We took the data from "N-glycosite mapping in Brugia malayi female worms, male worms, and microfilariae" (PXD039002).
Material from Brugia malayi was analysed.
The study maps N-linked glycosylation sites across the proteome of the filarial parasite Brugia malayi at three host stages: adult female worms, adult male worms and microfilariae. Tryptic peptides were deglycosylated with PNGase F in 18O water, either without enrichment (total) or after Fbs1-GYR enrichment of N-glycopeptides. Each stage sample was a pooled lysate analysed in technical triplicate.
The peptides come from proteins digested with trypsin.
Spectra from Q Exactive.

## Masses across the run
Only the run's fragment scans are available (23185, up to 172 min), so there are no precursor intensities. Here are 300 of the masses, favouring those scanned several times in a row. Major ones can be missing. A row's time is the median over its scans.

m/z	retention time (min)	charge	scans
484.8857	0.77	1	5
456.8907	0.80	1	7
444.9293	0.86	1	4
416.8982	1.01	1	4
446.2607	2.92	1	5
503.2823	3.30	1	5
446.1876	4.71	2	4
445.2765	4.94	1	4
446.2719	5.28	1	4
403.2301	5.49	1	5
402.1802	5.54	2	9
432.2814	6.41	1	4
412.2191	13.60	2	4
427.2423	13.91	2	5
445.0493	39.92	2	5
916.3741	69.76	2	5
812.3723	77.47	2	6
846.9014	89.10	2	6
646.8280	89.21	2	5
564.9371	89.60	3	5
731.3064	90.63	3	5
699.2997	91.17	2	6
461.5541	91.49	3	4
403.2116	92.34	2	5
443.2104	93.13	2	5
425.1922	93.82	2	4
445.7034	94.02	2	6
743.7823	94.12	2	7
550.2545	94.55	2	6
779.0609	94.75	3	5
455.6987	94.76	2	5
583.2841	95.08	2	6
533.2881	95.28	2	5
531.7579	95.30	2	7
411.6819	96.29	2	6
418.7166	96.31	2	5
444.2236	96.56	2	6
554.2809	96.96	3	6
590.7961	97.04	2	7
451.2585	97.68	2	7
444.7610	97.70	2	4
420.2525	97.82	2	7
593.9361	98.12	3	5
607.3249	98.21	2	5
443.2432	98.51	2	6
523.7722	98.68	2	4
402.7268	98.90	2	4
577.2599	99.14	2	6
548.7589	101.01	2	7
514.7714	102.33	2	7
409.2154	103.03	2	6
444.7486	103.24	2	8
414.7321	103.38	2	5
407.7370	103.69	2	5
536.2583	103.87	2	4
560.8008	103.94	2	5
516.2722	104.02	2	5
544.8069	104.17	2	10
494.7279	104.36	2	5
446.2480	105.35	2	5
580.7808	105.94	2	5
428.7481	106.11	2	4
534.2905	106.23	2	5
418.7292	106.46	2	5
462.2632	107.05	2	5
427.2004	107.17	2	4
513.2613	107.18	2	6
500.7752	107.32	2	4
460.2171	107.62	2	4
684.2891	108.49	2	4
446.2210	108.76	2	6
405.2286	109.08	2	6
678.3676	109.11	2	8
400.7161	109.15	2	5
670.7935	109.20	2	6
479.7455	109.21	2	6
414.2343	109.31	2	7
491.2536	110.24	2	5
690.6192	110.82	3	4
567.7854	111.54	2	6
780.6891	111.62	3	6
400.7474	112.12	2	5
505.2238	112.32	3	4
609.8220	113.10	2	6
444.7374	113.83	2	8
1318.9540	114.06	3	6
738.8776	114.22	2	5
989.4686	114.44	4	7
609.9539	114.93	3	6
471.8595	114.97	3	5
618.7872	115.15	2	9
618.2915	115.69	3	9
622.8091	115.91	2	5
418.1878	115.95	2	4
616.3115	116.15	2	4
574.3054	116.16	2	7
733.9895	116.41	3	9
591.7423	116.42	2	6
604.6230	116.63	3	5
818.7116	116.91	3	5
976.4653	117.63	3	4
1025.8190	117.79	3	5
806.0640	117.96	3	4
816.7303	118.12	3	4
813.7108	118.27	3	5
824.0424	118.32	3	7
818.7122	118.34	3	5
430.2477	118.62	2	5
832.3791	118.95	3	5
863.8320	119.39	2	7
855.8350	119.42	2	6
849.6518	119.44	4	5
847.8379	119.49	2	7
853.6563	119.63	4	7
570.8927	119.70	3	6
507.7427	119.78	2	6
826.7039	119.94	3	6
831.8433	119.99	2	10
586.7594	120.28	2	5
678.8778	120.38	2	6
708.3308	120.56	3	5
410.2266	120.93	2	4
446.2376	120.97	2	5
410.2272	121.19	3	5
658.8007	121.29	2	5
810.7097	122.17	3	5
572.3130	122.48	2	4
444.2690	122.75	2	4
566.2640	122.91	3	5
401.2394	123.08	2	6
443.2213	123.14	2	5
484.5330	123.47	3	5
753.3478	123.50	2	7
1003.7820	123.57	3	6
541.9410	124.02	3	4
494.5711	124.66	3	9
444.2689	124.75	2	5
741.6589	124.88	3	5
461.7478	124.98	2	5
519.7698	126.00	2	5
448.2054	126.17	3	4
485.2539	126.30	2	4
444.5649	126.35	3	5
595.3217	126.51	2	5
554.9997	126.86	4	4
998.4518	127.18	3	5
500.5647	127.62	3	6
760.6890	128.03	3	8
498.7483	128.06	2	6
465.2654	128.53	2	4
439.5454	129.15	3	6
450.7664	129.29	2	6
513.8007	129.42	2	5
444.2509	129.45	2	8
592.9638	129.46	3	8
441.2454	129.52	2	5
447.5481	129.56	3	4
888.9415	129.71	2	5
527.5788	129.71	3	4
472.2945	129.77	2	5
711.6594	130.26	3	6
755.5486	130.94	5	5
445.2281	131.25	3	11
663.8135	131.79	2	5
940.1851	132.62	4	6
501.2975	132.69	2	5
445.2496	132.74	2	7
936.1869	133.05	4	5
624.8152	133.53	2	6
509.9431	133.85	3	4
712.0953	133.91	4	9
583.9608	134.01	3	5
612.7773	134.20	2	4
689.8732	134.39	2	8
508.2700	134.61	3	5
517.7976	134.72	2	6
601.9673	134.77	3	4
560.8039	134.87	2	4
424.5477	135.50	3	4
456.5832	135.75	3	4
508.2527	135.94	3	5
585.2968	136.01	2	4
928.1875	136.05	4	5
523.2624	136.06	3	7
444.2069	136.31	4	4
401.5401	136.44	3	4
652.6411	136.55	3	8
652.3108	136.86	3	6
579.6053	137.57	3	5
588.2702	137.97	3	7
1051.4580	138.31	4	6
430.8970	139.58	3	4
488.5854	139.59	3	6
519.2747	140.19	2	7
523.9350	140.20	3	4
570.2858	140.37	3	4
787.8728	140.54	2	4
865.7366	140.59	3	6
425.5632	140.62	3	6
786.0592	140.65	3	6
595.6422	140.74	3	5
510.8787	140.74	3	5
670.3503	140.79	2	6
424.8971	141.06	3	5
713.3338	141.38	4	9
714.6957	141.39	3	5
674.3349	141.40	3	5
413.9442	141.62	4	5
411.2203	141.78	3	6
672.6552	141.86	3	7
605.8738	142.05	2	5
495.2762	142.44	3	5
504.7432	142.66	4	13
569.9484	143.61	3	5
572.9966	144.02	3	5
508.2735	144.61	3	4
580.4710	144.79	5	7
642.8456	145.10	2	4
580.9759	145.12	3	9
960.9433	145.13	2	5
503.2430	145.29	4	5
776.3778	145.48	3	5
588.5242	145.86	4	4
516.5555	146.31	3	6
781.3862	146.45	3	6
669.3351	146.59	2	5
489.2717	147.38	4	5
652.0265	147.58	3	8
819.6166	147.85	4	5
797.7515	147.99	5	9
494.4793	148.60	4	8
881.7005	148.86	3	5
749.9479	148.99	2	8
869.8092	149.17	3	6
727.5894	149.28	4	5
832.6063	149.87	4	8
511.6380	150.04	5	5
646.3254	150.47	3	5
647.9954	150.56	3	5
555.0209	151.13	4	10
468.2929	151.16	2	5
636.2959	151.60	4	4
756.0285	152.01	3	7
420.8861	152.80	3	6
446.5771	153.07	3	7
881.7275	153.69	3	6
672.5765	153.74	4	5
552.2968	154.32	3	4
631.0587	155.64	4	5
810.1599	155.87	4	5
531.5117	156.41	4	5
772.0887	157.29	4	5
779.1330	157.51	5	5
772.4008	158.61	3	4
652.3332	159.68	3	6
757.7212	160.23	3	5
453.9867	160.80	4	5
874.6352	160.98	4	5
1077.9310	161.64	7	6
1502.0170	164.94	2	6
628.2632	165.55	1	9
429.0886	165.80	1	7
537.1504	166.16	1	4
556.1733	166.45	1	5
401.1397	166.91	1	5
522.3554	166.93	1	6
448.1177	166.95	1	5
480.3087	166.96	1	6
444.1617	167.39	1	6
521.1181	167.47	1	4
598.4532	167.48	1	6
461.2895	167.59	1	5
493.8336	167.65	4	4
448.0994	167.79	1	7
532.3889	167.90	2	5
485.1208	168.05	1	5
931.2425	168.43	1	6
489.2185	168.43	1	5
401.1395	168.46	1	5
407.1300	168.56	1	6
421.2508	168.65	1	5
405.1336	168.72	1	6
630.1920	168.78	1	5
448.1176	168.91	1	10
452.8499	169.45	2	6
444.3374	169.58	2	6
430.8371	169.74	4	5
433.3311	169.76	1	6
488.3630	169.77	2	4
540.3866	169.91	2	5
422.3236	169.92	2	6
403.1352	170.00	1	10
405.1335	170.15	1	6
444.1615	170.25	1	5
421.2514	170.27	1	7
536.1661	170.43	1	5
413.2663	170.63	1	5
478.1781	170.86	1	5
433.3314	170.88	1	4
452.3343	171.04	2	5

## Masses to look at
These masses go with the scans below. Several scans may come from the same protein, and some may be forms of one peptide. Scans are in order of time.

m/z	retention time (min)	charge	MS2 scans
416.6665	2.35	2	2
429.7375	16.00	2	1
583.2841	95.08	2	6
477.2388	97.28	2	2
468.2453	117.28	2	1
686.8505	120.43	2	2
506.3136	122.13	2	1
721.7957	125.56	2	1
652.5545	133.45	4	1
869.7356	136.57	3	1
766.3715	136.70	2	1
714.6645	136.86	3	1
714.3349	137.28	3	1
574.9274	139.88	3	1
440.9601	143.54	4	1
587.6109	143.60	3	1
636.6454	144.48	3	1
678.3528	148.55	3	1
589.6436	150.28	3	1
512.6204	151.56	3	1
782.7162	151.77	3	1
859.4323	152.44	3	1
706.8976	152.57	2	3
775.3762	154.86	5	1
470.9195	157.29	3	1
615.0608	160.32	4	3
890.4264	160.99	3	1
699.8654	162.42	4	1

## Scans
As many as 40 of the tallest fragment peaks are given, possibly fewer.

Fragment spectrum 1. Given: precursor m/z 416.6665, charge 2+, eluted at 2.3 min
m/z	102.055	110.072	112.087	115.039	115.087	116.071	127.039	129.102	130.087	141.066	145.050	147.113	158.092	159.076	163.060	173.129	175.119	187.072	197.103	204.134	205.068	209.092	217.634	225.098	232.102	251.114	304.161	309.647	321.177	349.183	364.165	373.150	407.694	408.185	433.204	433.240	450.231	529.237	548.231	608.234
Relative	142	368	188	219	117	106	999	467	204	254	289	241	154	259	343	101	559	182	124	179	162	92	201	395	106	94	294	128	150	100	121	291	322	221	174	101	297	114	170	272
Matches:
1. SHDEC[+57.0215]GK, probability 0.99
Annotated peaks: 147.113 -> y(1)+, 204.134 -> y(2)+, 364.165 -> y(3)+, 608.234 -> y(5)+, 373.150 -> y(6)++, 225.098 -> b(2)+, 129.102 -> y(1)-H2O+, 130.087 -> y(1)-NH3+, 197.103 -> a(2)+, 102.055 -> Imm-E, 110.072 -> Imm-H

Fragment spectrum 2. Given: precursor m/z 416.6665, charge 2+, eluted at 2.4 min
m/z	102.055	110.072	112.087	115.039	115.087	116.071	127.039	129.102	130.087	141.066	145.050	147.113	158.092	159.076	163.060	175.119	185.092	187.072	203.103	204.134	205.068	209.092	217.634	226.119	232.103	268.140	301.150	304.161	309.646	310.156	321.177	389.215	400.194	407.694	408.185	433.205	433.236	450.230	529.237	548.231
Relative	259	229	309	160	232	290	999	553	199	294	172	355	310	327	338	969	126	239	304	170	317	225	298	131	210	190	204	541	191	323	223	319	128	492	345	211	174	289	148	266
Matches:
1. SHDEC[+57.0215]GK, probability 0.85
Annotated peaks: 147.113 -> y(1)+, 204.134 -> y(2)+, 129.102 -> y(1)-H2O+, 130.087 -> y(1)-NH3+, 102.055 -> Imm-E, 110.072 -> Imm-H

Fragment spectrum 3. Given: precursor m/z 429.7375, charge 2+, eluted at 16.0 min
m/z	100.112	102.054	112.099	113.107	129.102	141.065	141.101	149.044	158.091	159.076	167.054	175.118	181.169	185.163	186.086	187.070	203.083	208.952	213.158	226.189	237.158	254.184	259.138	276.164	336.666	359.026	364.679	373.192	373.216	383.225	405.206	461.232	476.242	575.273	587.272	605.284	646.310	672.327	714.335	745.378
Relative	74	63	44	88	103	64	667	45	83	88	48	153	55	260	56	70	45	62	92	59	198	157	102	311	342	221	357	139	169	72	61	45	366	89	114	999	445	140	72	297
Matches:
1. LVANAGDAK, probability 0.75
Annotated peaks: 461.232 -> y(5)+, 575.273 -> y(6)+, 646.310 -> y(7)+, 745.378 -> y(8)+, 373.192 -> y(8)++, 213.158 -> b(2)+, 129.102 -> y(1)-H2O+, 364.679 -> y(8)-NH3++, 185.163 -> a(2)+

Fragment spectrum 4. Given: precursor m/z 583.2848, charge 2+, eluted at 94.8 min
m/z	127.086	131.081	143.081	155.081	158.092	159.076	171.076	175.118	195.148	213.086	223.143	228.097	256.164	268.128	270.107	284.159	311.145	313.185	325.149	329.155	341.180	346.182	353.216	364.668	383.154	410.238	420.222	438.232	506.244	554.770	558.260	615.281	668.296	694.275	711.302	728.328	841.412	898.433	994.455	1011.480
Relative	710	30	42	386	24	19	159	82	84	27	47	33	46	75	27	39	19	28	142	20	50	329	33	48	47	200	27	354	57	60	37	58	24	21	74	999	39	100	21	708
Matches: no reliable match

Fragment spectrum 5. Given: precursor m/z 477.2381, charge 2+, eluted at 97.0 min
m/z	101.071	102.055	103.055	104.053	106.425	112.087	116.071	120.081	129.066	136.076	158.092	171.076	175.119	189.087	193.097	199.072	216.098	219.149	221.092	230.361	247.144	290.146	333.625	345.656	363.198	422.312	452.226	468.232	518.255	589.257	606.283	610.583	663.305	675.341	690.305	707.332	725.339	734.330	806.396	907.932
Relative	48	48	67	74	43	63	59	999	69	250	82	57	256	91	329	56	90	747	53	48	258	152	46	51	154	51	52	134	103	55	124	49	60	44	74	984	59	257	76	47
Matches:
1. FVTNESTR, probability 0.99
Annotated peaks: 175.119 -> y(1)+, 363.198 -> y(3)+, 606.283 -> y(5)+, 707.332 -> y(6)+, 806.396 -> y(7)+, 247.144 -> b(2)+, 158.092 -> y(1)-NH3+, 589.257 -> y(5)-NH3+, 690.305 -> y(6)-NH3+, 345.656 -> y(6)-NH3++, 219.149 -> a(2)+, 468.232 -> p-H2O++, 171.076 -> internal ST-H2O, 189.087 -> internal ST, 216.098 -> internal TN, 102.055 -> Imm-E, 112.087 -> Imm-R-NH3, 120.081 -> Imm-F

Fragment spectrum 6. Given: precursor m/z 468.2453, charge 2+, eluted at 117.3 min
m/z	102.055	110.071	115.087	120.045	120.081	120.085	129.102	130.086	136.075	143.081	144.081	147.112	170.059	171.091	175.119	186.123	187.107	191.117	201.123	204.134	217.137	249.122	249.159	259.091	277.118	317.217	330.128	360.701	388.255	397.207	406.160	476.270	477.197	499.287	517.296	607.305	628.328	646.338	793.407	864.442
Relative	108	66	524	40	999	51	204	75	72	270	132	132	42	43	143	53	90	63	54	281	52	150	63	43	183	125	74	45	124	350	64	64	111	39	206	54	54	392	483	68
Matches:
1. AAFEEAIGK, probability 0.99
Annotated peaks: 147.112 -> y(1)+, 204.134 -> y(2)+, 317.217 -> y(3)+, 388.255 -> y(4)+, 517.296 -> y(5)+, 646.338 -> y(6)+, 793.407 -> y(7)+, 397.207 -> y(7)++, 864.442 -> y(8)+, 143.081 -> b(2)+, 129.102 -> y(1)-H2O+, 130.086 -> y(1)-NH3+, 186.123 -> y(2)-H2O+, 187.107 -> y(2)-NH3+, 499.287 -> y(5)-H2O+, 628.328 -> y(6)-H2O+, 115.087 -> a(2)+, 249.122 -> internal FE-CO, 259.091 -> internal EE, 277.118 -> internal FE, 330.128 -> internal EEA, 406.160 -> internal FEE, 477.197 -> internal AFEE, 102.055 -> Imm-E, 120.081 -> Imm-F

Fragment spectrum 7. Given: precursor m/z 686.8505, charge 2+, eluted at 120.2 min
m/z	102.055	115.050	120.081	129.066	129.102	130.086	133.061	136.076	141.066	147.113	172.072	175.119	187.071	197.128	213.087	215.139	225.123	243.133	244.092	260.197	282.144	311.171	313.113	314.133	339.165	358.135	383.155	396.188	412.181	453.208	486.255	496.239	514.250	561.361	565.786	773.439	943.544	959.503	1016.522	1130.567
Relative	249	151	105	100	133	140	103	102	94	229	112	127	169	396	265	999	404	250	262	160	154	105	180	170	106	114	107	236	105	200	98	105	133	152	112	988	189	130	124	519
Matches:
1. ELGGGGEPDTSLIK, probability 0.99
Annotated peaks: 147.113 -> y(1)+, 260.197 -> y(2)+, 561.361 -> y(5)+, 773.439 -> y(7)+, 959.503 -> y(9)+, 1016.522 -> y(10)+, 1130.567 -> y(12)+, 565.786 -> y(12)++, 243.133 -> b(2)+, 129.102 -> y(1)-H2O+, 130.086 -> y(1)-NH3+, 225.123 -> b(2)-H2O+, 282.144 -> b(3)-H2O+, 339.165 -> b(4)-H2O+, 396.188 -> b(5)-H2O+, 453.208 -> b(6)-H2O+, 102.055 -> a(1)+, 215.139 -> a(2)+, 115.050 -> internal GG, 172.072 -> internal GGG, 187.071 -> internal GE, 213.087 -> internal PD, 244.092 -> internal GGE, 314.133 -> internal PDT, 514.250 -> internal PDTSL

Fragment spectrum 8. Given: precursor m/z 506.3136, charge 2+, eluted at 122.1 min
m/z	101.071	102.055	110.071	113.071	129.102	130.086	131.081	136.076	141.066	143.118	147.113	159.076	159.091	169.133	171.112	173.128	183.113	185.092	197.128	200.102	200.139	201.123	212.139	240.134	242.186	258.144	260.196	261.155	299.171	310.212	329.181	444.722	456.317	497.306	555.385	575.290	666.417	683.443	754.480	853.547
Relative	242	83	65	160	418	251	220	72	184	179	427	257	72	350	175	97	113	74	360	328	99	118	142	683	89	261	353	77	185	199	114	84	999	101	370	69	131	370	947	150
Matches:
1. GTVAQVPVLK, probability 0.99
Annotated peaks: 147.113 -> y(1)+, 260.196 -> y(2)+, 456.317 -> y(4)+, 555.385 -> y(5)+, 683.443 -> y(6)+, 754.480 -> y(7)+, 853.547 -> y(8)+, 159.076 -> b(2)+, 258.144 -> b(3)+, 329.181 -> b(4)+, 129.102 -> y(1)-H2O+, 130.086 -> y(1)-NH3+, 242.186 -> y(2)-H2O+, 666.417 -> y(6)-NH3+, 141.066 -> b(2)-H2O+, 240.134 -> b(3)-H2O+, 131.081 -> a(2)+, 497.306 -> p-H2O++, 143.118 -> internal VA-CO, 169.133 -> internal VP-CO, 171.112 -> internal VA, 173.128 -> internal TV-CO, 183.113 -> internal TV-H2O, 197.128 -> internal VP, 200.102 -> internal AQ, 201.123 -> internal TV, 299.171 -> internal VAQ, 310.212 -> internal PVL, 101.071 -> Imm-Q

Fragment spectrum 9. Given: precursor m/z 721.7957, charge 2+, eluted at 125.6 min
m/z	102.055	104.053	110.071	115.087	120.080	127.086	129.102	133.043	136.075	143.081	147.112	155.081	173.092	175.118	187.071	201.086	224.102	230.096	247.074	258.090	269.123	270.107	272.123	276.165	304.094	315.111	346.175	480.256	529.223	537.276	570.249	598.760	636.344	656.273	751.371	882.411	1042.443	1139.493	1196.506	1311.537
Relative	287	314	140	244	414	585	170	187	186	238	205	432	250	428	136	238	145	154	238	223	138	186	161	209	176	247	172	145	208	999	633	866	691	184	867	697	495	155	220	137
Matches:
1. MDGPC[+57.0215]MDVGGFTR, probability 0.99
Annotated peaks: 175.118 -> y(1)+, 276.165 -> y(2)+, 480.256 -> y(4)+, 537.276 -> y(5)+, 636.344 -> y(6)+, 751.371 -> y(7)+, 882.411 -> y(8)+, 1042.443 -> y(9)+, 1139.493 -> y(10)+, 570.249 -> y(10)++, 1196.506 -> y(11)+, 598.760 -> y(11)++, 1311.537 -> y(12)+, 656.273 -> y(12)++, 247.074 -> b(2)+, 304.094 -> b(3)+, 127.086 -> internal GP-CO, 155.081 -> internal GP, 230.096 -> internal PC[+57.0215]-CO, 258.090 -> internal PC[+57.0215], 270.107 -> internal DGP, 272.123 -> internal DVG, 315.111 -> internal GPC[+57.0215], 104.053 -> Imm-M, 120.080 -> Imm-F, 133.043 -> Imm-C(cam)

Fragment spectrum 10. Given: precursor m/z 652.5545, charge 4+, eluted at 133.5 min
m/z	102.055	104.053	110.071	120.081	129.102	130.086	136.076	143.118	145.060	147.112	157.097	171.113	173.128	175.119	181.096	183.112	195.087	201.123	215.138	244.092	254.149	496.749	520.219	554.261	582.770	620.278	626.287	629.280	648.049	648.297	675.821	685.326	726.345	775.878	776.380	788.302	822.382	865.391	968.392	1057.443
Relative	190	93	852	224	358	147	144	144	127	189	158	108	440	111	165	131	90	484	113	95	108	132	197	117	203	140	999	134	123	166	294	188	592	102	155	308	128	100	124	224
Matches:
1. VGANEDSDPTAVTVSGDGIHGGETGHK, probability 0.90
Annotated peaks: 147.112 -> y(1)+, 685.326 -> y(7)+, 822.382 -> y(8)+, 496.749 -> y(10)++, 554.261 -> y(11)++, 582.770 -> y(12)++, 626.287 -> y(13)++, 675.821 -> y(14)++, 726.345 -> y(15)++, 775.878 -> y(16)++, 157.097 -> b(2)+, 788.302 -> b(8)+, 1057.443 -> b(11)+, 130.086 -> y(1)-NH3+, 968.392 -> b(10)-H2O+, 129.102 -> a(2)+, 648.049 -> p-H2O++++, 648.297 -> p-NH3++++, 143.118 -> internal AV-CO, 145.060 -> internal SG, 171.113 -> internal AV, 173.128 -> internal VT-CO, 183.112 -> internal VT-H2O, 195.087 -> internal HG, 201.123 -> internal VT, 244.092 -> internal NE, 102.055 -> Imm-E, 110.071 -> Imm-H, 776.380 -> y(16)++ isotope

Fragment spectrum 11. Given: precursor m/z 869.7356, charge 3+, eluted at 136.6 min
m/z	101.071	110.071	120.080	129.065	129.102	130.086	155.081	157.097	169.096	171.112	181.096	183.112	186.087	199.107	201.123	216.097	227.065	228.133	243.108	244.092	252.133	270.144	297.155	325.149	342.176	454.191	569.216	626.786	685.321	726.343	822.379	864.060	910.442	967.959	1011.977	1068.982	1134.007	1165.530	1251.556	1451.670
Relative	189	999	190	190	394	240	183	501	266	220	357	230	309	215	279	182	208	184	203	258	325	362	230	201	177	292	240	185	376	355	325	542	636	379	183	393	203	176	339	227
Same neutral mass as scan 10, in a different charge state, but 3 min later. Shared peaks include scan 10's b(2)+, y(7)+, y(8)+ and y(15)++.
Matches:
1. VGANEDSDPTAVTVSGDGIHGGETGHK, probability 0.90
Annotated peaks: 685.321 -> y(7)+, 822.379 -> y(8)+, 1251.556 -> y(13)+, 1451.670 -> y(15)+, 726.343 -> y(15)++, 910.442 -> y(19)++, 967.959 -> y(20)++, 1068.982 -> y(22)++, 157.097 -> b(2)+, 228.133 -> b(3)+, 342.176 -> b(4)+, 1134.007 -> b(24)++, 130.086 -> y(1)-NH3+, 325.149 -> b(4)-NH3+, 454.191 -> b(5)-NH3+, 569.216 -> b(6)-NH3+, 129.102 -> a(2)+, 864.060 -> p-NH3+++, 101.071 -> internal GA-CO, 129.065 -> internal GA, 171.112 -> internal AV, 181.096 -> internal PT-H2O, 183.112 -> internal VT-H2O, 186.087 -> internal AN, 199.107 -> internal PT, 201.123 -> internal VT, 216.097 -> internal NE-CO, 243.108 -> internal GAN, 244.092 -> internal NE, 252.133 -> internal PTA-H2O, 270.144 -> internal PTA, 110.071 -> Imm-H

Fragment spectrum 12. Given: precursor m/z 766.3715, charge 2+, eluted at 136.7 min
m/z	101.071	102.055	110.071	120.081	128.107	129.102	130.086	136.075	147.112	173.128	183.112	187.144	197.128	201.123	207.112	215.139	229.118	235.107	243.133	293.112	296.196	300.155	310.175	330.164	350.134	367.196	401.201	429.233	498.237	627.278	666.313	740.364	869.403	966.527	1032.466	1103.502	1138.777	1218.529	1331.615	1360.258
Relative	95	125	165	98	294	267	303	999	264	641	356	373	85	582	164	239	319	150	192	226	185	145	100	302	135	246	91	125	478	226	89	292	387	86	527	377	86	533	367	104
Matches:
1. VTLDAYELEMGYK, probability 0.99
Annotated peaks: 147.112 -> y(1)+, 310.175 -> y(2)+, 367.196 -> y(3)+, 498.237 -> y(4)+, 627.278 -> y(5)+, 740.364 -> y(6)+, 869.403 -> y(7)+, 1032.466 -> y(8)+, 1103.502 -> y(9)+, 1218.529 -> y(10)+, 1331.615 -> y(11)+, 666.313 -> y(11)++, 201.123 -> b(2)+, 429.233 -> b(4)+, 129.102 -> y(1)-H2O+, 130.086 -> y(1)-NH3+, 183.112 -> b(2)-H2O+, 296.196 -> b(3)-H2O+, 173.128 -> a(2)+, 187.144 -> internal TL-CO, 197.128 -> internal TL-H2O, 207.112 -> internal AY-CO, 215.139 -> internal TL, 229.118 -> internal LD, 235.107 -> internal AY, 243.133 -> internal EL, 293.112 -> internal YE, 300.155 -> internal LDA, 330.164 -> internal TLD, 350.134 -> internal DAY, 401.201 -> internal TLDA, 102.055 -> Imm-E, 136.075 -> Imm-Y

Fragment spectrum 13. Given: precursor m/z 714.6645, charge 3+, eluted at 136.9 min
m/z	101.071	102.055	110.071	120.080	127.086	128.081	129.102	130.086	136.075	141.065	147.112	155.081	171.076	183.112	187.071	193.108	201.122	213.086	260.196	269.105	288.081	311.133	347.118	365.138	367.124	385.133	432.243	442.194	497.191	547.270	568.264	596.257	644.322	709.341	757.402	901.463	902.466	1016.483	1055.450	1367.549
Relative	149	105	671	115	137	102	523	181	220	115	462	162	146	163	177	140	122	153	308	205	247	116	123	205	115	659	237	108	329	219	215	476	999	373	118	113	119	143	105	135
Matches:
1. HMNNVLGSSDADGSLPN[+0.9840]GDIK, probability 0.99
Annotated peaks: 147.112 -> y(1)+, 260.196 -> y(2)+, 432.243 -> y(4)+, 547.270 -> y(5)+, 644.322 -> y(6)+, 757.402 -> y(7)+, 901.463 -> y(9)+, 1016.483 -> y(10)+, 269.105 -> b(2)+, 497.191 -> b(4)+, 596.257 -> b(5)+, 709.341 -> b(6)+, 1055.450 -> b(10)+, 129.102 -> y(1)-H2O+, 130.086 -> y(1)-NH3+, 365.138 -> b(3)-H2O+, 1367.549 -> b(14)-H2O+, 568.264 -> a(5)+, 183.112 -> internal SL-H2O, 187.071 -> internal DA, 201.122 -> internal SL, 213.086 -> internal PN[+0.9840], 288.081 -> internal N[+0.9840]GD, 347.118 -> internal GSSD, 385.133 -> internal PN[+0.9840]GD, 110.071 -> Imm-H, 902.466 -> y(9)+ isotope

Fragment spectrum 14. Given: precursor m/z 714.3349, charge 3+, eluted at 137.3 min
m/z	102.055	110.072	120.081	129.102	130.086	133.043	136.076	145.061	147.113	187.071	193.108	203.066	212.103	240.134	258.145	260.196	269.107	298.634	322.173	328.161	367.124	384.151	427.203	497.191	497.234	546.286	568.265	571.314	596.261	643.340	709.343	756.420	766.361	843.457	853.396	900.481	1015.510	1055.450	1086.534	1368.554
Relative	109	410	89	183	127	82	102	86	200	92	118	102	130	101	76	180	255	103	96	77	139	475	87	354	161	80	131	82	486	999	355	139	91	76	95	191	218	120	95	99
Against scan 13, this peptide measures about 0.99 Da lighter. Recurring here: scan 13's b(2)+, b(4)+, b(5)+, b(6)+, b(10)+, y(1)+ and y(2)+. Moved by the same mass: scan 13's y(5)+ to 546.286, y(6)+ to 643.340, y(7)+ to 756.420, y(9)+ to 900.481, y(10)+ to 1015.510.
Matches:
1. HMNNVLGSSDADGSLPNGDIK, probability 0.99
Annotated peaks: 147.113 -> y(1)+, 260.196 -> y(2)+, 546.286 -> y(5)+, 643.340 -> y(6)+, 322.173 -> y(6)++, 756.420 -> y(7)+, 843.457 -> y(8)+, 900.481 -> y(9)+, 1015.510 -> y(10)+, 1086.534 -> y(11)+, 269.107 -> b(2)+, 497.191 -> b(4)+, 596.261 -> b(5)+, 298.634 -> b(5)++, 709.343 -> b(6)+, 766.361 -> b(7)+, 853.396 -> b(8)+, 427.203 -> b(8)++, 1055.450 -> b(10)+, 129.102 -> y(1)-H2O+, 130.086 -> y(1)-NH3+, 1368.554 -> b(14)-NH3+, 568.265 -> a(5)+, 145.061 -> internal GS, 187.071 -> internal DA, 203.066 -> internal SD, 212.103 -> internal PN, 240.134 -> internal LGS-H2O, 258.145 -> internal LGS, 328.161 -> internal NNV, 384.151 -> internal PNGD, 497.234 -> internal PNGDI, 110.072 -> Imm-H

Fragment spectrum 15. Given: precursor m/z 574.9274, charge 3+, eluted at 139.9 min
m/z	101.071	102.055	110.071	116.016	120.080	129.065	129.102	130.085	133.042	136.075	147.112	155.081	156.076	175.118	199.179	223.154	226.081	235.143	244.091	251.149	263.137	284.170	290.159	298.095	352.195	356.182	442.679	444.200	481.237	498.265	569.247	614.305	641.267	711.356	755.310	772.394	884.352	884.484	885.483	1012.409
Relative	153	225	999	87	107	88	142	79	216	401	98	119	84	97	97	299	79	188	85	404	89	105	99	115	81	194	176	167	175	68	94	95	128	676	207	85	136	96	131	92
Matches:
1. HLTEC[+57.0215]NEQPGIC[+57.0215]HK, probability 0.99
Annotated peaks: 147.112 -> y(1)+, 284.170 -> y(2)+, 444.200 -> y(3)+, 614.305 -> y(5)+, 711.356 -> y(6)+, 356.182 -> y(6)++, 251.149 -> b(2)+, 352.195 -> b(3)+, 481.237 -> b(4)+, 641.267 -> b(5)+, 755.310 -> b(6)+, 884.352 -> b(7)+, 442.679 -> b(7)++, 1012.409 -> b(8)+, 129.102 -> y(1)-H2O+, 130.085 -> y(1)-NH3+, 223.154 -> a(2)+, 569.247 -> p-NH3+++, 155.081 -> internal PG, 226.081 -> internal NE-H2O, 244.091 -> internal NE, 298.095 -> internal C[+57.0215]H, 101.071 -> Imm-Q, 102.055 -> Imm-E, 110.071 -> Imm-H, 133.042 -> Imm-C(cam)

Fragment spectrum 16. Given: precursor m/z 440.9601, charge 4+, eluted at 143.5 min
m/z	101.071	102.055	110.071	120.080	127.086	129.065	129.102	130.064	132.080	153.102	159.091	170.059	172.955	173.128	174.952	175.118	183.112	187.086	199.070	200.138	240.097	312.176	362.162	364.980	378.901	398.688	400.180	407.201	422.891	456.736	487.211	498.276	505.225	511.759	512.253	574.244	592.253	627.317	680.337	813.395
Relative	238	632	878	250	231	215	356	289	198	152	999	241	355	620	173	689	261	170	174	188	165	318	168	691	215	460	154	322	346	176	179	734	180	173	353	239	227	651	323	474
Matches:
1. KSDSSSEQVWESVHR, probability 0.99
Annotated peaks: 175.118 -> y(1)+, 312.176 -> y(2)+, 498.276 -> y(4)+, 627.317 -> y(5)+, 813.395 -> y(6)+, 407.201 -> y(6)++, 456.736 -> y(7)++, 505.225 -> b(5)+, 592.253 -> b(6)+, 398.688 -> y(6)-NH3++, 511.759 -> y(8)-H2O++, 512.253 -> y(8)-NH3++, 400.180 -> b(4)-H2O+, 487.211 -> b(5)-H2O+, 574.244 -> b(6)-H2O+, 101.071 -> Imm-Q, 102.055 -> Imm-E, 110.071 -> Imm-H, 159.091 -> Imm-W

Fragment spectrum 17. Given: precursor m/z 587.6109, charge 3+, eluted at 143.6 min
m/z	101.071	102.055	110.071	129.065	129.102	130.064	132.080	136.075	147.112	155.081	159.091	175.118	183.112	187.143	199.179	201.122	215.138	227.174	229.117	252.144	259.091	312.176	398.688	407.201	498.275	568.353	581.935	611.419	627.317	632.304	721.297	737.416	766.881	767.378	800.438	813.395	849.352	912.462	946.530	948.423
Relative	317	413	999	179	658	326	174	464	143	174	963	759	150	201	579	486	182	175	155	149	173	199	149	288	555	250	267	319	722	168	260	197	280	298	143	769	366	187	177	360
Same neutral mass as scan 16, in a different charge state and at about the same time. Shared peaks include scan 16's y(1)+, y(2)+, y(4)+, y(5)+, y(6)+ and y(6)++.
Matches:
1. KSDSSSEQVWESVHR, probability 0.99
Annotated peaks: 175.118 -> y(1)+, 312.176 -> y(2)+, 498.275 -> y(4)+, 627.317 -> y(5)+, 813.395 -> y(6)+, 407.201 -> y(6)++, 912.462 -> y(7)+, 721.297 -> b(7)+, 849.352 -> b(8)+, 948.423 -> b(9)+, 398.688 -> y(6)-NH3++, 581.935 -> p-NH3+++, 101.071 -> Imm-Q, 102.055 -> Imm-E, 110.071 -> Imm-H, 159.091 -> Imm-W

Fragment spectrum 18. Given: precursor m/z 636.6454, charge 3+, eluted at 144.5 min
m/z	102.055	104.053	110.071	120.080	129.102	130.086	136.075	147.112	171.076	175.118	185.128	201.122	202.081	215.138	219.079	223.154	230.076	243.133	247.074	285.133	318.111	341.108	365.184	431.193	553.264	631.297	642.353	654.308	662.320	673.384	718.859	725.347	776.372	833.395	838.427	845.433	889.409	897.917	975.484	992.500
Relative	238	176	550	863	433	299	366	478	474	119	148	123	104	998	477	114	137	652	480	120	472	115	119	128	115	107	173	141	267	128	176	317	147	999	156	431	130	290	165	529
Matches:
1. LENDLSNFHIATTSSMK, probability 0.99
Annotated peaks: 147.112 -> y(1)+, 365.184 -> y(3)+, 553.264 -> y(5)+, 654.308 -> y(6)+, 725.347 -> y(7)+, 838.427 -> y(8)+, 975.484 -> y(9)+, 662.320 -> y(12)++, 718.859 -> y(13)++, 776.372 -> y(14)++, 833.395 -> y(15)++, 897.917 -> y(16)++, 243.133 -> b(2)+, 129.102 -> y(1)-H2O+, 130.086 -> y(1)-NH3+, 889.409 -> y(16)-NH3++, 215.138 -> a(2)+, 185.128 -> internal IA, 201.122 -> internal LS, 202.081 -> internal SN, 219.079 -> internal SM, 230.076 -> internal ND, 285.133 -> internal FH, 102.055 -> Imm-E, 104.053 -> Imm-M, 110.071 -> Imm-H, 120.080 -> Imm-F

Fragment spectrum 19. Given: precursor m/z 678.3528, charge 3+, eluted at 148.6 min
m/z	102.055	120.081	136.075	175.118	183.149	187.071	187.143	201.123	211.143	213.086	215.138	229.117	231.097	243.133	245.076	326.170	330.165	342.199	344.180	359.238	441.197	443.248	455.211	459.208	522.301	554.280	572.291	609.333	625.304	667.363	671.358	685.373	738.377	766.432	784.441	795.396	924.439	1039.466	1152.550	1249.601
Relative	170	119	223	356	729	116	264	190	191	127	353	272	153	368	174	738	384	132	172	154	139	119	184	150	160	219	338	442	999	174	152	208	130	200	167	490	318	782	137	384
Matches:
1. IETIDIVPIDEGESYALR, probability 0.98
Annotated peaks: 175.118 -> y(1)+, 359.238 -> y(3)+, 522.301 -> y(4)+, 609.333 -> y(5)+, 738.377 -> y(6)+, 795.396 -> y(7)+, 924.439 -> y(8)+, 1039.466 -> y(9)+, 1152.550 -> y(10)+, 1249.601 -> y(11)+, 625.304 -> y(11)++, 243.133 -> b(2)+, 344.180 -> b(3)+, 572.291 -> b(5)+, 685.373 -> b(6)+, 784.441 -> b(7)+, 326.170 -> b(3)-H2O+, 554.280 -> b(5)-H2O+, 667.363 -> b(6)-H2O+, 766.432 -> b(7)-H2O+, 215.138 -> a(2)+, 183.149 -> internal PI-CO, 187.071 -> internal EG, 201.123 -> internal ID-CO, 211.143 -> internal PI, 213.086 -> internal ET-H2O, 229.117 -> internal ID, 231.097 -> internal ET, 245.076 -> internal DE, 330.165 -> internal TID, 342.199 -> internal IDI, 443.248 -> internal TIDI, 455.211 -> internal PIDE, 459.208 -> internal ETID, 102.055 -> Imm-E, 136.075 -> Imm-Y

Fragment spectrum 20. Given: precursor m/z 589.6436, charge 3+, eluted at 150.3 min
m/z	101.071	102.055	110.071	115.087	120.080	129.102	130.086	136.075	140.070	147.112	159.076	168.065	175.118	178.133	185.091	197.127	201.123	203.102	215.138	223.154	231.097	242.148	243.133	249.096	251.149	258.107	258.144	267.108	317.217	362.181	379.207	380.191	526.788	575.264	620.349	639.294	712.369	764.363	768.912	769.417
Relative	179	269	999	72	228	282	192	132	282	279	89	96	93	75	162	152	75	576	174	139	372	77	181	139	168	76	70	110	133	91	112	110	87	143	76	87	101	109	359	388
Matches:
1. TELEIEHIEQIDGLK, probability 0.90
Annotated peaks: 147.112 -> y(1)+, 317.217 -> y(3)+, 526.788 -> y(9)++, 712.369 -> y(12)++, 768.912 -> y(13)++, 231.097 -> b(2)+, 129.102 -> y(1)-H2O+, 130.086 -> y(1)-NH3+, 203.102 -> a(2)+, 215.138 -> internal EL-CO, 223.154 -> internal HI-CO, 242.148 -> internal QI, 243.133 -> internal EL, 249.096 -> internal EH-H2O, 251.149 -> internal HI, 258.107 -> internal EQ, 267.108 -> internal EH, 362.181 -> internal IEH-H2O, 380.191 -> internal IEH, 101.071 -> Imm-Q, 102.055 -> Imm-E, 110.071 -> Imm-H, 769.417 -> y(13)++ isotope

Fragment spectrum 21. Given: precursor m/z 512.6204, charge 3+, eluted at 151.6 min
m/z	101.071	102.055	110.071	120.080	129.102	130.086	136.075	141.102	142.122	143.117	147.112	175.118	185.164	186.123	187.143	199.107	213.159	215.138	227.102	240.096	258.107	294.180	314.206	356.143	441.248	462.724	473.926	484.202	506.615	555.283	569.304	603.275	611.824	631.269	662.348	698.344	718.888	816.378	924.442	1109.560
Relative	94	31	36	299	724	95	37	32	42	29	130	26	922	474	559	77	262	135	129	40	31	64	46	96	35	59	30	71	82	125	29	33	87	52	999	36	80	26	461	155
Matches:
1. VITIGKPEEQFFK, probability 0.99
Annotated peaks: 147.112 -> y(1)+, 294.180 -> y(2)+, 441.248 -> y(3)+, 569.304 -> y(4)+, 698.344 -> y(5)+, 924.442 -> y(7)+, 462.724 -> y(7)++, 1109.560 -> y(9)+, 555.283 -> y(9)++, 611.824 -> y(10)++, 662.348 -> y(11)++, 718.888 -> y(12)++, 213.159 -> b(2)+, 314.206 -> b(3)+, 129.102 -> y(1)-H2O+, 130.086 -> y(1)-NH3+, 185.164 -> a(2)+, 506.615 -> p-H2O+++, 186.123 -> internal GK, 187.143 -> internal IT-CO, 199.107 -> internal PE-CO, 215.138 -> internal IT, 227.102 -> internal PE, 240.096 -> internal EQ-H2O, 258.107 -> internal EQ, 356.143 -> internal PEE, 484.202 -> internal PEEQ, 631.269 -> internal PEEQF, 101.071 -> Imm-Q, 102.055 -> Imm-E, 120.080 -> Imm-F

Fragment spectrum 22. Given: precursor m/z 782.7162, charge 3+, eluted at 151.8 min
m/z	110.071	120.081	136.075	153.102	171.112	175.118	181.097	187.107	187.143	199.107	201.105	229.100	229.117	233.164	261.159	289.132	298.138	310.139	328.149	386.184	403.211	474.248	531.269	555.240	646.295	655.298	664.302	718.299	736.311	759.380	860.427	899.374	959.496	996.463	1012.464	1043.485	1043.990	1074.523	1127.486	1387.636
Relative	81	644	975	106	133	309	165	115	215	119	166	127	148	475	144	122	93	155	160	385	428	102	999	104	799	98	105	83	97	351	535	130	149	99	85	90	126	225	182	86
Matches:
1. FIPTETGSYYIDVTLDGAPMR, probability 0.99
Annotated peaks: 175.118 -> y(1)+, 403.211 -> y(3)+, 474.248 -> y(4)+, 531.269 -> y(5)+, 646.295 -> y(6)+, 759.380 -> y(7)+, 860.427 -> y(8)+, 959.496 -> y(9)+, 1074.523 -> y(10)+, 1043.485 -> y(19)++, 261.159 -> b(2)+, 996.463 -> b(9)+, 1387.636 -> b(12)+, 289.132 -> y(2)-NH3+, 386.184 -> y(3)-NH3+, 229.117 -> y(4)-NH3++, 233.164 -> a(2)+, 171.112 -> internal PT-CO, 181.097 -> internal PT-H2O, 199.107 -> internal PT, 201.105 -> internal PM-CO, 229.100 -> internal PM, 310.139 -> internal PTE-H2O, 328.149 -> internal PTE, 555.240 -> internal YYID, 120.081 -> Imm-F, 136.075 -> Imm-Y, 1043.990 -> y(19)++ isotope

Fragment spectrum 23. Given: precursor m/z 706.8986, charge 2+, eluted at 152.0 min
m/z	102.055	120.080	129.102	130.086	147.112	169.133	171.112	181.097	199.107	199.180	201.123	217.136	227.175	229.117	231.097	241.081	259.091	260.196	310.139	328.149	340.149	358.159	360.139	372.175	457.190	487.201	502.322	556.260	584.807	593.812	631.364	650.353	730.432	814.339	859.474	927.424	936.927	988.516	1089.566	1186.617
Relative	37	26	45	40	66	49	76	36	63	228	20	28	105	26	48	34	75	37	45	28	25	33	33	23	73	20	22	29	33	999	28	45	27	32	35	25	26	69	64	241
Matches:
1. ILPTEEVEELIK, probability 0.99
Annotated peaks: 147.112 -> y(1)+, 260.196 -> y(2)+, 502.322 -> y(4)+, 631.364 -> y(5)+, 730.432 -> y(6)+, 859.474 -> y(7)+, 988.516 -> y(8)+, 1089.566 -> y(9)+, 1186.617 -> y(10)+, 593.812 -> y(10)++, 650.353 -> y(11)++, 227.175 -> b(2)+, 129.102 -> y(1)-H2O+, 130.086 -> y(1)-NH3+, 584.807 -> y(10)-H2O++, 199.180 -> a(2)+, 171.112 -> internal PT-CO, 181.097 -> internal PT-H2O, 199.107 -> internal PT, 201.123 -> internal EV-CO, 229.117 -> internal EV, 231.097 -> internal TE, 241.081 -> internal EE-H2O, 259.091 -> internal EE, 310.139 -> internal PTE-H2O, 328.149 -> internal PTE, 340.149 -> internal EEV-H2O, 358.159 -> internal EEV, 360.139 -> internal TEE, 372.175 -> internal EEL, 457.190 -> internal PTEE, 487.201 -> internal EEVE, 556.260 -> internal PTEEV, 102.055 -> Imm-E

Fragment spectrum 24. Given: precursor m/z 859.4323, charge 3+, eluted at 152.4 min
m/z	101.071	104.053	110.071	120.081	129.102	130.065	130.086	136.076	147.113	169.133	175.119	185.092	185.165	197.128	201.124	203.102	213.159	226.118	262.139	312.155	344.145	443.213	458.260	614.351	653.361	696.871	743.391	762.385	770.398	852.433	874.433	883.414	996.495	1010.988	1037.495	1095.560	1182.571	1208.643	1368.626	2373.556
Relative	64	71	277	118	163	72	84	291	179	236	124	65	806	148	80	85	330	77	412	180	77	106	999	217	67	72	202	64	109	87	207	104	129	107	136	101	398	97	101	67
Matches:
1. VIDDLTTTHVLTTEYMEGVPVDK, probability 0.99
Annotated peaks: 147.113 -> y(1)+, 262.139 -> y(2)+, 458.260 -> y(4)+, 614.351 -> y(6)+, 743.391 -> y(7)+, 874.433 -> y(8)+, 1037.495 -> y(9)+, 1368.626 -> y(12)+, 1010.988 -> y(18)++, 1182.571 -> y(21)++, 213.159 -> b(2)+, 443.213 -> b(4)+, 996.495 -> b(9)+, 1095.560 -> b(10)+, 1208.643 -> b(11)+, 770.398 -> b(14)++, 129.102 -> y(1)-H2O+, 130.086 -> y(1)-NH3+, 696.871 -> b(13)-H2O++, 185.165 -> a(2)+, 169.133 -> internal VP-CO, 185.092 -> internal TT-H2O, 197.128 -> internal VP, 203.102 -> internal TT, 312.155 -> internal PVD, 344.145 -> internal IDD, 104.053 -> Imm-M, 110.071 -> Imm-H, 136.076 -> Imm-Y

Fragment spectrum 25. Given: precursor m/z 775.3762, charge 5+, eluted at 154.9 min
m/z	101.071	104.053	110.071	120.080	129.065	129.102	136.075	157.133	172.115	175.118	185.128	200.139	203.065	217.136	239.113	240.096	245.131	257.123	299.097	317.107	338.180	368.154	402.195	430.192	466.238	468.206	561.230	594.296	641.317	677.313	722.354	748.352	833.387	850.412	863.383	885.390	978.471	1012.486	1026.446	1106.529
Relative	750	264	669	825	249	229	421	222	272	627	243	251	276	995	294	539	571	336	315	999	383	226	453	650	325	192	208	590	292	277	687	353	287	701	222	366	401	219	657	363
Matches:
1. DSNIMIAPSGTDHHQLLHTNQQSLQQQQQQQYR, probability 0.90
Annotated peaks: 175.118 -> y(1)+, 338.180 -> y(2)+, 466.238 -> y(3)+, 594.296 -> y(4)+, 722.354 -> y(5)+, 850.412 -> y(6)+, 978.471 -> y(7)+, 1106.529 -> y(8)+, 203.065 -> b(2)+, 317.107 -> b(3)+, 430.192 -> b(4)+, 561.230 -> b(5)+, 833.387 -> y(6)-NH3+, 299.097 -> b(3)-H2O+, 402.195 -> a(4)+, 157.133 -> internal IA-CO, 185.128 -> internal IA, 217.136 -> internal IM-CO, 239.113 -> internal HT, 245.131 -> internal IM, 257.123 -> internal QQ, 101.071 -> Imm-Q, 104.053 -> Imm-M, 110.071 -> Imm-H, 136.075 -> Imm-Y

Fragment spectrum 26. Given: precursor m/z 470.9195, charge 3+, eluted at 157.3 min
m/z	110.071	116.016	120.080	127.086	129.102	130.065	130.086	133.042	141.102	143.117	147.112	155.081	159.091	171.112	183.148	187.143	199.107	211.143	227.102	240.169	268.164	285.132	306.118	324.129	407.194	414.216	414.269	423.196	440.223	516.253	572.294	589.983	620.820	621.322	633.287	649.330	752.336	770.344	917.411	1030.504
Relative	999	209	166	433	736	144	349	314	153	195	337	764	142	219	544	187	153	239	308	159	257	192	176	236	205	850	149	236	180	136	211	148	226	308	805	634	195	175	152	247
Matches:
1. IGPILFHPEMEK, probability 0.99
Annotated peaks: 147.112 -> y(1)+, 407.194 -> y(3)+, 633.287 -> y(5)+, 770.344 -> y(6)+, 917.411 -> y(7)+, 1030.504 -> y(8)+, 572.294 -> y(9)++, 620.820 -> y(10)++, 414.216 -> y(10)+++, 649.330 -> y(11)++, 171.112 -> b(2)+, 268.164 -> b(3)+, 129.102 -> y(1)-H2O+, 130.086 -> y(1)-NH3+, 752.336 -> y(6)-H2O+, 143.117 -> a(2)+, 240.169 -> a(3)+, 127.086 -> internal GP-CO, 155.081 -> internal GP, 183.148 -> internal PI-CO, 199.107 -> internal PE-CO, 211.143 -> internal PI, 227.102 -> internal PE, 285.132 -> internal FH, 110.071 -> Imm-H, 120.080 -> Imm-F, 621.322 -> y(10)++ isotope

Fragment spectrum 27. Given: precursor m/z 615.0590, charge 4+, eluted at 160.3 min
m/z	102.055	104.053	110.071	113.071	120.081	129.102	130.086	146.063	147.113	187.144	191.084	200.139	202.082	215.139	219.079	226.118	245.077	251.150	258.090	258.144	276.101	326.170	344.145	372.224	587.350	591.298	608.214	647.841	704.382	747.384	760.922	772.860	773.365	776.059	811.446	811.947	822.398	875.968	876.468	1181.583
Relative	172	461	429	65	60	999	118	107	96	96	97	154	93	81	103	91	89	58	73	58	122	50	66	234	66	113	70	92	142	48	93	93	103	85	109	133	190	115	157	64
Matches:
1. MSGMSNVETIIIHNDLDSKPQK, probability 0.99
Annotated peaks: 147.113 -> y(1)+, 372.224 -> y(3)+, 587.350 -> y(5)+, 1181.583 -> y(10)+, 591.298 -> y(10)++, 647.841 -> y(11)++, 704.382 -> y(12)++, 760.922 -> y(13)++, 811.446 -> y(14)++, 875.968 -> y(15)++, 776.059 -> y(21)+++, 219.079 -> b(2)+, 276.101 -> b(3)+, 608.214 -> b(6)+, 129.102 -> y(1)-H2O+, 130.086 -> y(1)-NH3+, 258.144 -> y(2)-NH3+, 258.090 -> b(3)-H2O+, 191.084 -> a(2)+, 187.144 -> internal TI-CO, 202.082 -> internal SN, 215.139 -> internal TI, 226.118 -> internal PQ, 251.150 -> internal IH, 344.145 -> internal DLD, 102.055 -> Imm-E, 104.053 -> Imm-M, 110.071 -> Imm-H, 811.947 -> y(14)++ isotope, 876.468 -> y(15)++ isotope

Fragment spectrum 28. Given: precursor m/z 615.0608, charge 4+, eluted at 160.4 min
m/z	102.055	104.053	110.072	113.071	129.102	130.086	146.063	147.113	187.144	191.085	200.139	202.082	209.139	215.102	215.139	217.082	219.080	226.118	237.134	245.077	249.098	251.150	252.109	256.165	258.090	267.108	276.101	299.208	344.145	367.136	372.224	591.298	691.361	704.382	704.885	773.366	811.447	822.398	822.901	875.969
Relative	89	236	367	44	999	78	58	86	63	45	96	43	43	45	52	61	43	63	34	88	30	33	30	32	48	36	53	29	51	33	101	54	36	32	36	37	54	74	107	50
Same precursor as scan 27 and at about the same time. The peaks in common include that scan's b(2)+, b(3)+, y(1)+, y(3)+, y(10)++, y(12)++, y(14)++ and y(15)++.
Matches:
1. MSGMSNVETIIIHNDLDSKPQK, probability 0.90
Annotated peaks: 147.113 -> y(1)+, 372.224 -> y(3)+, 591.298 -> y(10)++, 704.382 -> y(12)++, 811.447 -> y(14)++, 875.969 -> y(15)++, 219.080 -> b(2)+, 276.101 -> b(3)+, 129.102 -> y(1)-H2O+, 130.086 -> y(1)-NH3+, 258.090 -> b(3)-H2O+, 191.085 -> a(2)+, 344.145 -> internal DLD, 367.136 -> internal HND, 102.055 -> Imm-E, 104.053 -> Imm-M, 110.072 -> Imm-H, 704.885 -> y(12)++ isotope

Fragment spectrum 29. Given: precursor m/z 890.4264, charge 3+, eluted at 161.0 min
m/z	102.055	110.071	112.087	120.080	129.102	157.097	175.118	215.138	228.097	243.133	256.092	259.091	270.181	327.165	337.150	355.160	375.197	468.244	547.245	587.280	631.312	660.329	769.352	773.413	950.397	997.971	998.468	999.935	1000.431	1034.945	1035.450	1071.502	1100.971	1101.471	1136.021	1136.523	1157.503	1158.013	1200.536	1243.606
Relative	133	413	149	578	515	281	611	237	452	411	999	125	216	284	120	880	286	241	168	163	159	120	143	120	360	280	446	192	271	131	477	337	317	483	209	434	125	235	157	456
Matches:
1. GVLEEFGDLNTNHPNC[+57.0215]VLLGDAER, probability 0.90
Annotated peaks: 175.118 -> y(1)+, 375.197 -> y(3)+, 547.245 -> y(5)+, 660.329 -> y(6)+, 773.413 -> y(7)+, 1243.606 -> y(11)+, 997.971 -> y(18)++, 1071.502 -> y(19)++, 1136.021 -> y(20)++, 1200.536 -> y(21)++, 157.097 -> b(2)+, 270.181 -> b(3)+, 129.102 -> a(2)+, 102.055 -> Imm-E, 110.071 -> Imm-H, 112.087 -> Imm-R-NH3, 120.080 -> Imm-F, 998.468 -> y(18)++ isotope, 1136.523 -> y(20)++ isotope

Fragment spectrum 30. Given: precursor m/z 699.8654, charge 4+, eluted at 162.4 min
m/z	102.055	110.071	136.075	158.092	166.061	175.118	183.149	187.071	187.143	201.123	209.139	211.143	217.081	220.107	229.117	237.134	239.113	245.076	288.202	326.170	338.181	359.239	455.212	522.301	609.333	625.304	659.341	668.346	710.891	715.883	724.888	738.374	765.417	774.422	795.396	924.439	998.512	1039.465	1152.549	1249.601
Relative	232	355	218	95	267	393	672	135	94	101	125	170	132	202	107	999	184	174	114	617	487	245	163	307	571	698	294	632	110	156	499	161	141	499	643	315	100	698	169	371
Against scan 19, this peptide measures about 763.40 Da heavier. Shared peaks include scan 19's y(5)+, y(6)+, y(7)+, y(8)+, y(9)+, y(10)+, y(11)+ and y(11)++.
Matches:
1. VHTPSNKIETIDIVPIDEGESYALR, probability 0.99
Annotated peaks: 175.118 -> y(1)+, 288.202 -> y(2)+, 359.239 -> y(3)+, 522.301 -> y(4)+, 609.333 -> y(5)+, 738.374 -> y(6)+, 795.396 -> y(7)+, 924.439 -> y(8)+, 1039.465 -> y(9)+, 1152.549 -> y(10)+, 1249.601 -> y(11)+, 625.304 -> y(11)++, 237.134 -> b(2)+, 338.181 -> b(3)+, 668.346 -> b(12)++, 724.888 -> b(13)++, 774.422 -> b(14)++, 158.092 -> y(1)-NH3+, 659.341 -> b(12)-H2O++, 715.883 -> b(13)-H2O++, 765.417 -> b(14)-H2O++, 209.139 -> a(2)+, 183.149 -> internal PI-CO, 187.071 -> internal EG, 201.123 -> internal ID-CO, 211.143 -> internal PI, 217.081 -> internal ES, 229.117 -> internal ID, 239.113 -> internal HT, 245.076 -> internal DE, 326.170 -> internal PID, 455.212 -> internal PIDE, 102.055 -> Imm-E, 110.071 -> Imm-H, 136.075 -> Imm-Y

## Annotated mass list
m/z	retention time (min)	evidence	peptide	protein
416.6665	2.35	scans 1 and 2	SHDEC[+57.0215]GK	bma-nid-1
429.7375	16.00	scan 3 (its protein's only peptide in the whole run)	LVANAGDAK (uncertain)	Bm7032 (A0A0I9R3E0), if the peptide is right (rests on one peptide)
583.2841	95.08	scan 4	unknown	-
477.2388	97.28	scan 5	FVTNESTR	Phospholysine phosphohistidine inorganic pyrophosphate phosphatase (A0A7I4K7B3)
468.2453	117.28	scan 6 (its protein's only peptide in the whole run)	AAFEEAIGK	bma-dnpp-1 (rests on one peptide)
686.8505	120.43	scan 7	ELGGGGEPDTSLIK	Bm6990 (A0A1U7F3R9)
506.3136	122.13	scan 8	GTVAQVPVLK	Bm6990 (A0A1U7F3R9)
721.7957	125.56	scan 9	MDGPC[+57.0215]MDVGGFTR	Phospholysine phosphohistidine inorganic pyrophosphate phosphatase (A0A7I4K7B3)
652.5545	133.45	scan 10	VGANEDSDPTAVTVSGDGIHGGETGHK	Bm6990 (A0A1U7F3R9)
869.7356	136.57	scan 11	VGANEDSDPTAVTVSGDGIHGGETGHK	Bm6990 (A0A1U7F3R9)
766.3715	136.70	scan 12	VTLDAYELEMGYK	Bm6990 (A0A1U7F3R9)
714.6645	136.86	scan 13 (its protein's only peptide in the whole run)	HMNNVLGSSDADGSLPN[+0.9840]GDIK	Bm876 (rests on one peptide)
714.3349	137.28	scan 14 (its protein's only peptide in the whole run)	HMNNVLGSSDADGSLPNGDIK	Bm876 (rests on one peptide)
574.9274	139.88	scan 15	HLTEC[+57.0215]NEQPGIC[+57.0215]HK	bma-nid-1
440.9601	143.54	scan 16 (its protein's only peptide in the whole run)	KSDSSSEQVWESVHR	bma-ndx-2 (rests on one peptide)
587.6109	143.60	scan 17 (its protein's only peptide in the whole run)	KSDSSSEQVWESVHR	bma-ndx-2 (rests on one peptide)
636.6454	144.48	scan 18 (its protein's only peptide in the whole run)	LENDLSNFHIATTSSMK	Bma-pars-1.2 (rests on one peptide)
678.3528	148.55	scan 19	IETIDIVPIDEGESYALR	Bm6990 (A0A1U7F3R9)
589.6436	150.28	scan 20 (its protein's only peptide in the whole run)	TELEIEHIEQIDGLK	Bm2207 (A0A0I9N4Y7) (rests on one peptide)
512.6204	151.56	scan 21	VITIGKPEEQFFK	Phospholysine phosphohistidine inorganic pyrophosphate phosphatase (A0A7I4K7B3)
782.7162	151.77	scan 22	FIPTETGSYYIDVTLDGAPMR	Bm6990 (A0A1U7F3R9)
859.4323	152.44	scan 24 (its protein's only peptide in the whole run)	VIDDLTTTHVLTTEYMEGVPVDK	Bma-coq-8 (rests on one peptide)
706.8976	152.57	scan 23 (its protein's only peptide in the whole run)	ILPTEEVEELIK	bma-pas-4 (rests on one peptide)
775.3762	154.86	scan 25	DSNIMIAPSGTDHHQLLHTNQQSLQQQQQQQYR	bma-nid-1
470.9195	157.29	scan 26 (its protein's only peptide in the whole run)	IGPILFHPEMEK	Bm9315 (A0A0J9Y9Q6) (rests on one peptide)
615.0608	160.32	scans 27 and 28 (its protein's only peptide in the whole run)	MSGMSNVETIIIHNDLDSKPQK	Bm9917 (A0A0H5SL15) (rests on one peptide)
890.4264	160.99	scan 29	GVLEEFGDLNTNHPNC[+57.0215]VLLGDAER	Phospholysine phosphohistidine inorganic pyrophosphate phosphatase (A0A7I4K7B3)
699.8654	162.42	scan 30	VHTPSNKIETIDIVPIDEGESYALR	Bm6990 (A0A1U7F3R9)

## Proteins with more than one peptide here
- Scans 1, 2, 15 and 25: 3 peptides of BMA-NID-1, isoform d (bma-nid-1, A0A0J9XW05). These scans cover residues 645-677, 931-937 and 1182-1195 of its 1612 residues.
- Scans 5, 9, 21 and 29: 4 peptides of Phospholysine phosphohistidine inorganic pyrophosphate phosphatase (Bm12331, A0A7I4K7B3). These scans cover residues 49-56, 102-125, 159-171 and 181-193 of its 266 residues.
- Scans 7, 8, 10, 11, 12, 19, 22 and 30: 7 peptides of Bm6990 (Bm6990, A0A1U7F3R9). These scans cover residues 1912-1957, 1965-1991, 2016-2028, 2063-2076 and 2086-2095 of its 2187 residues.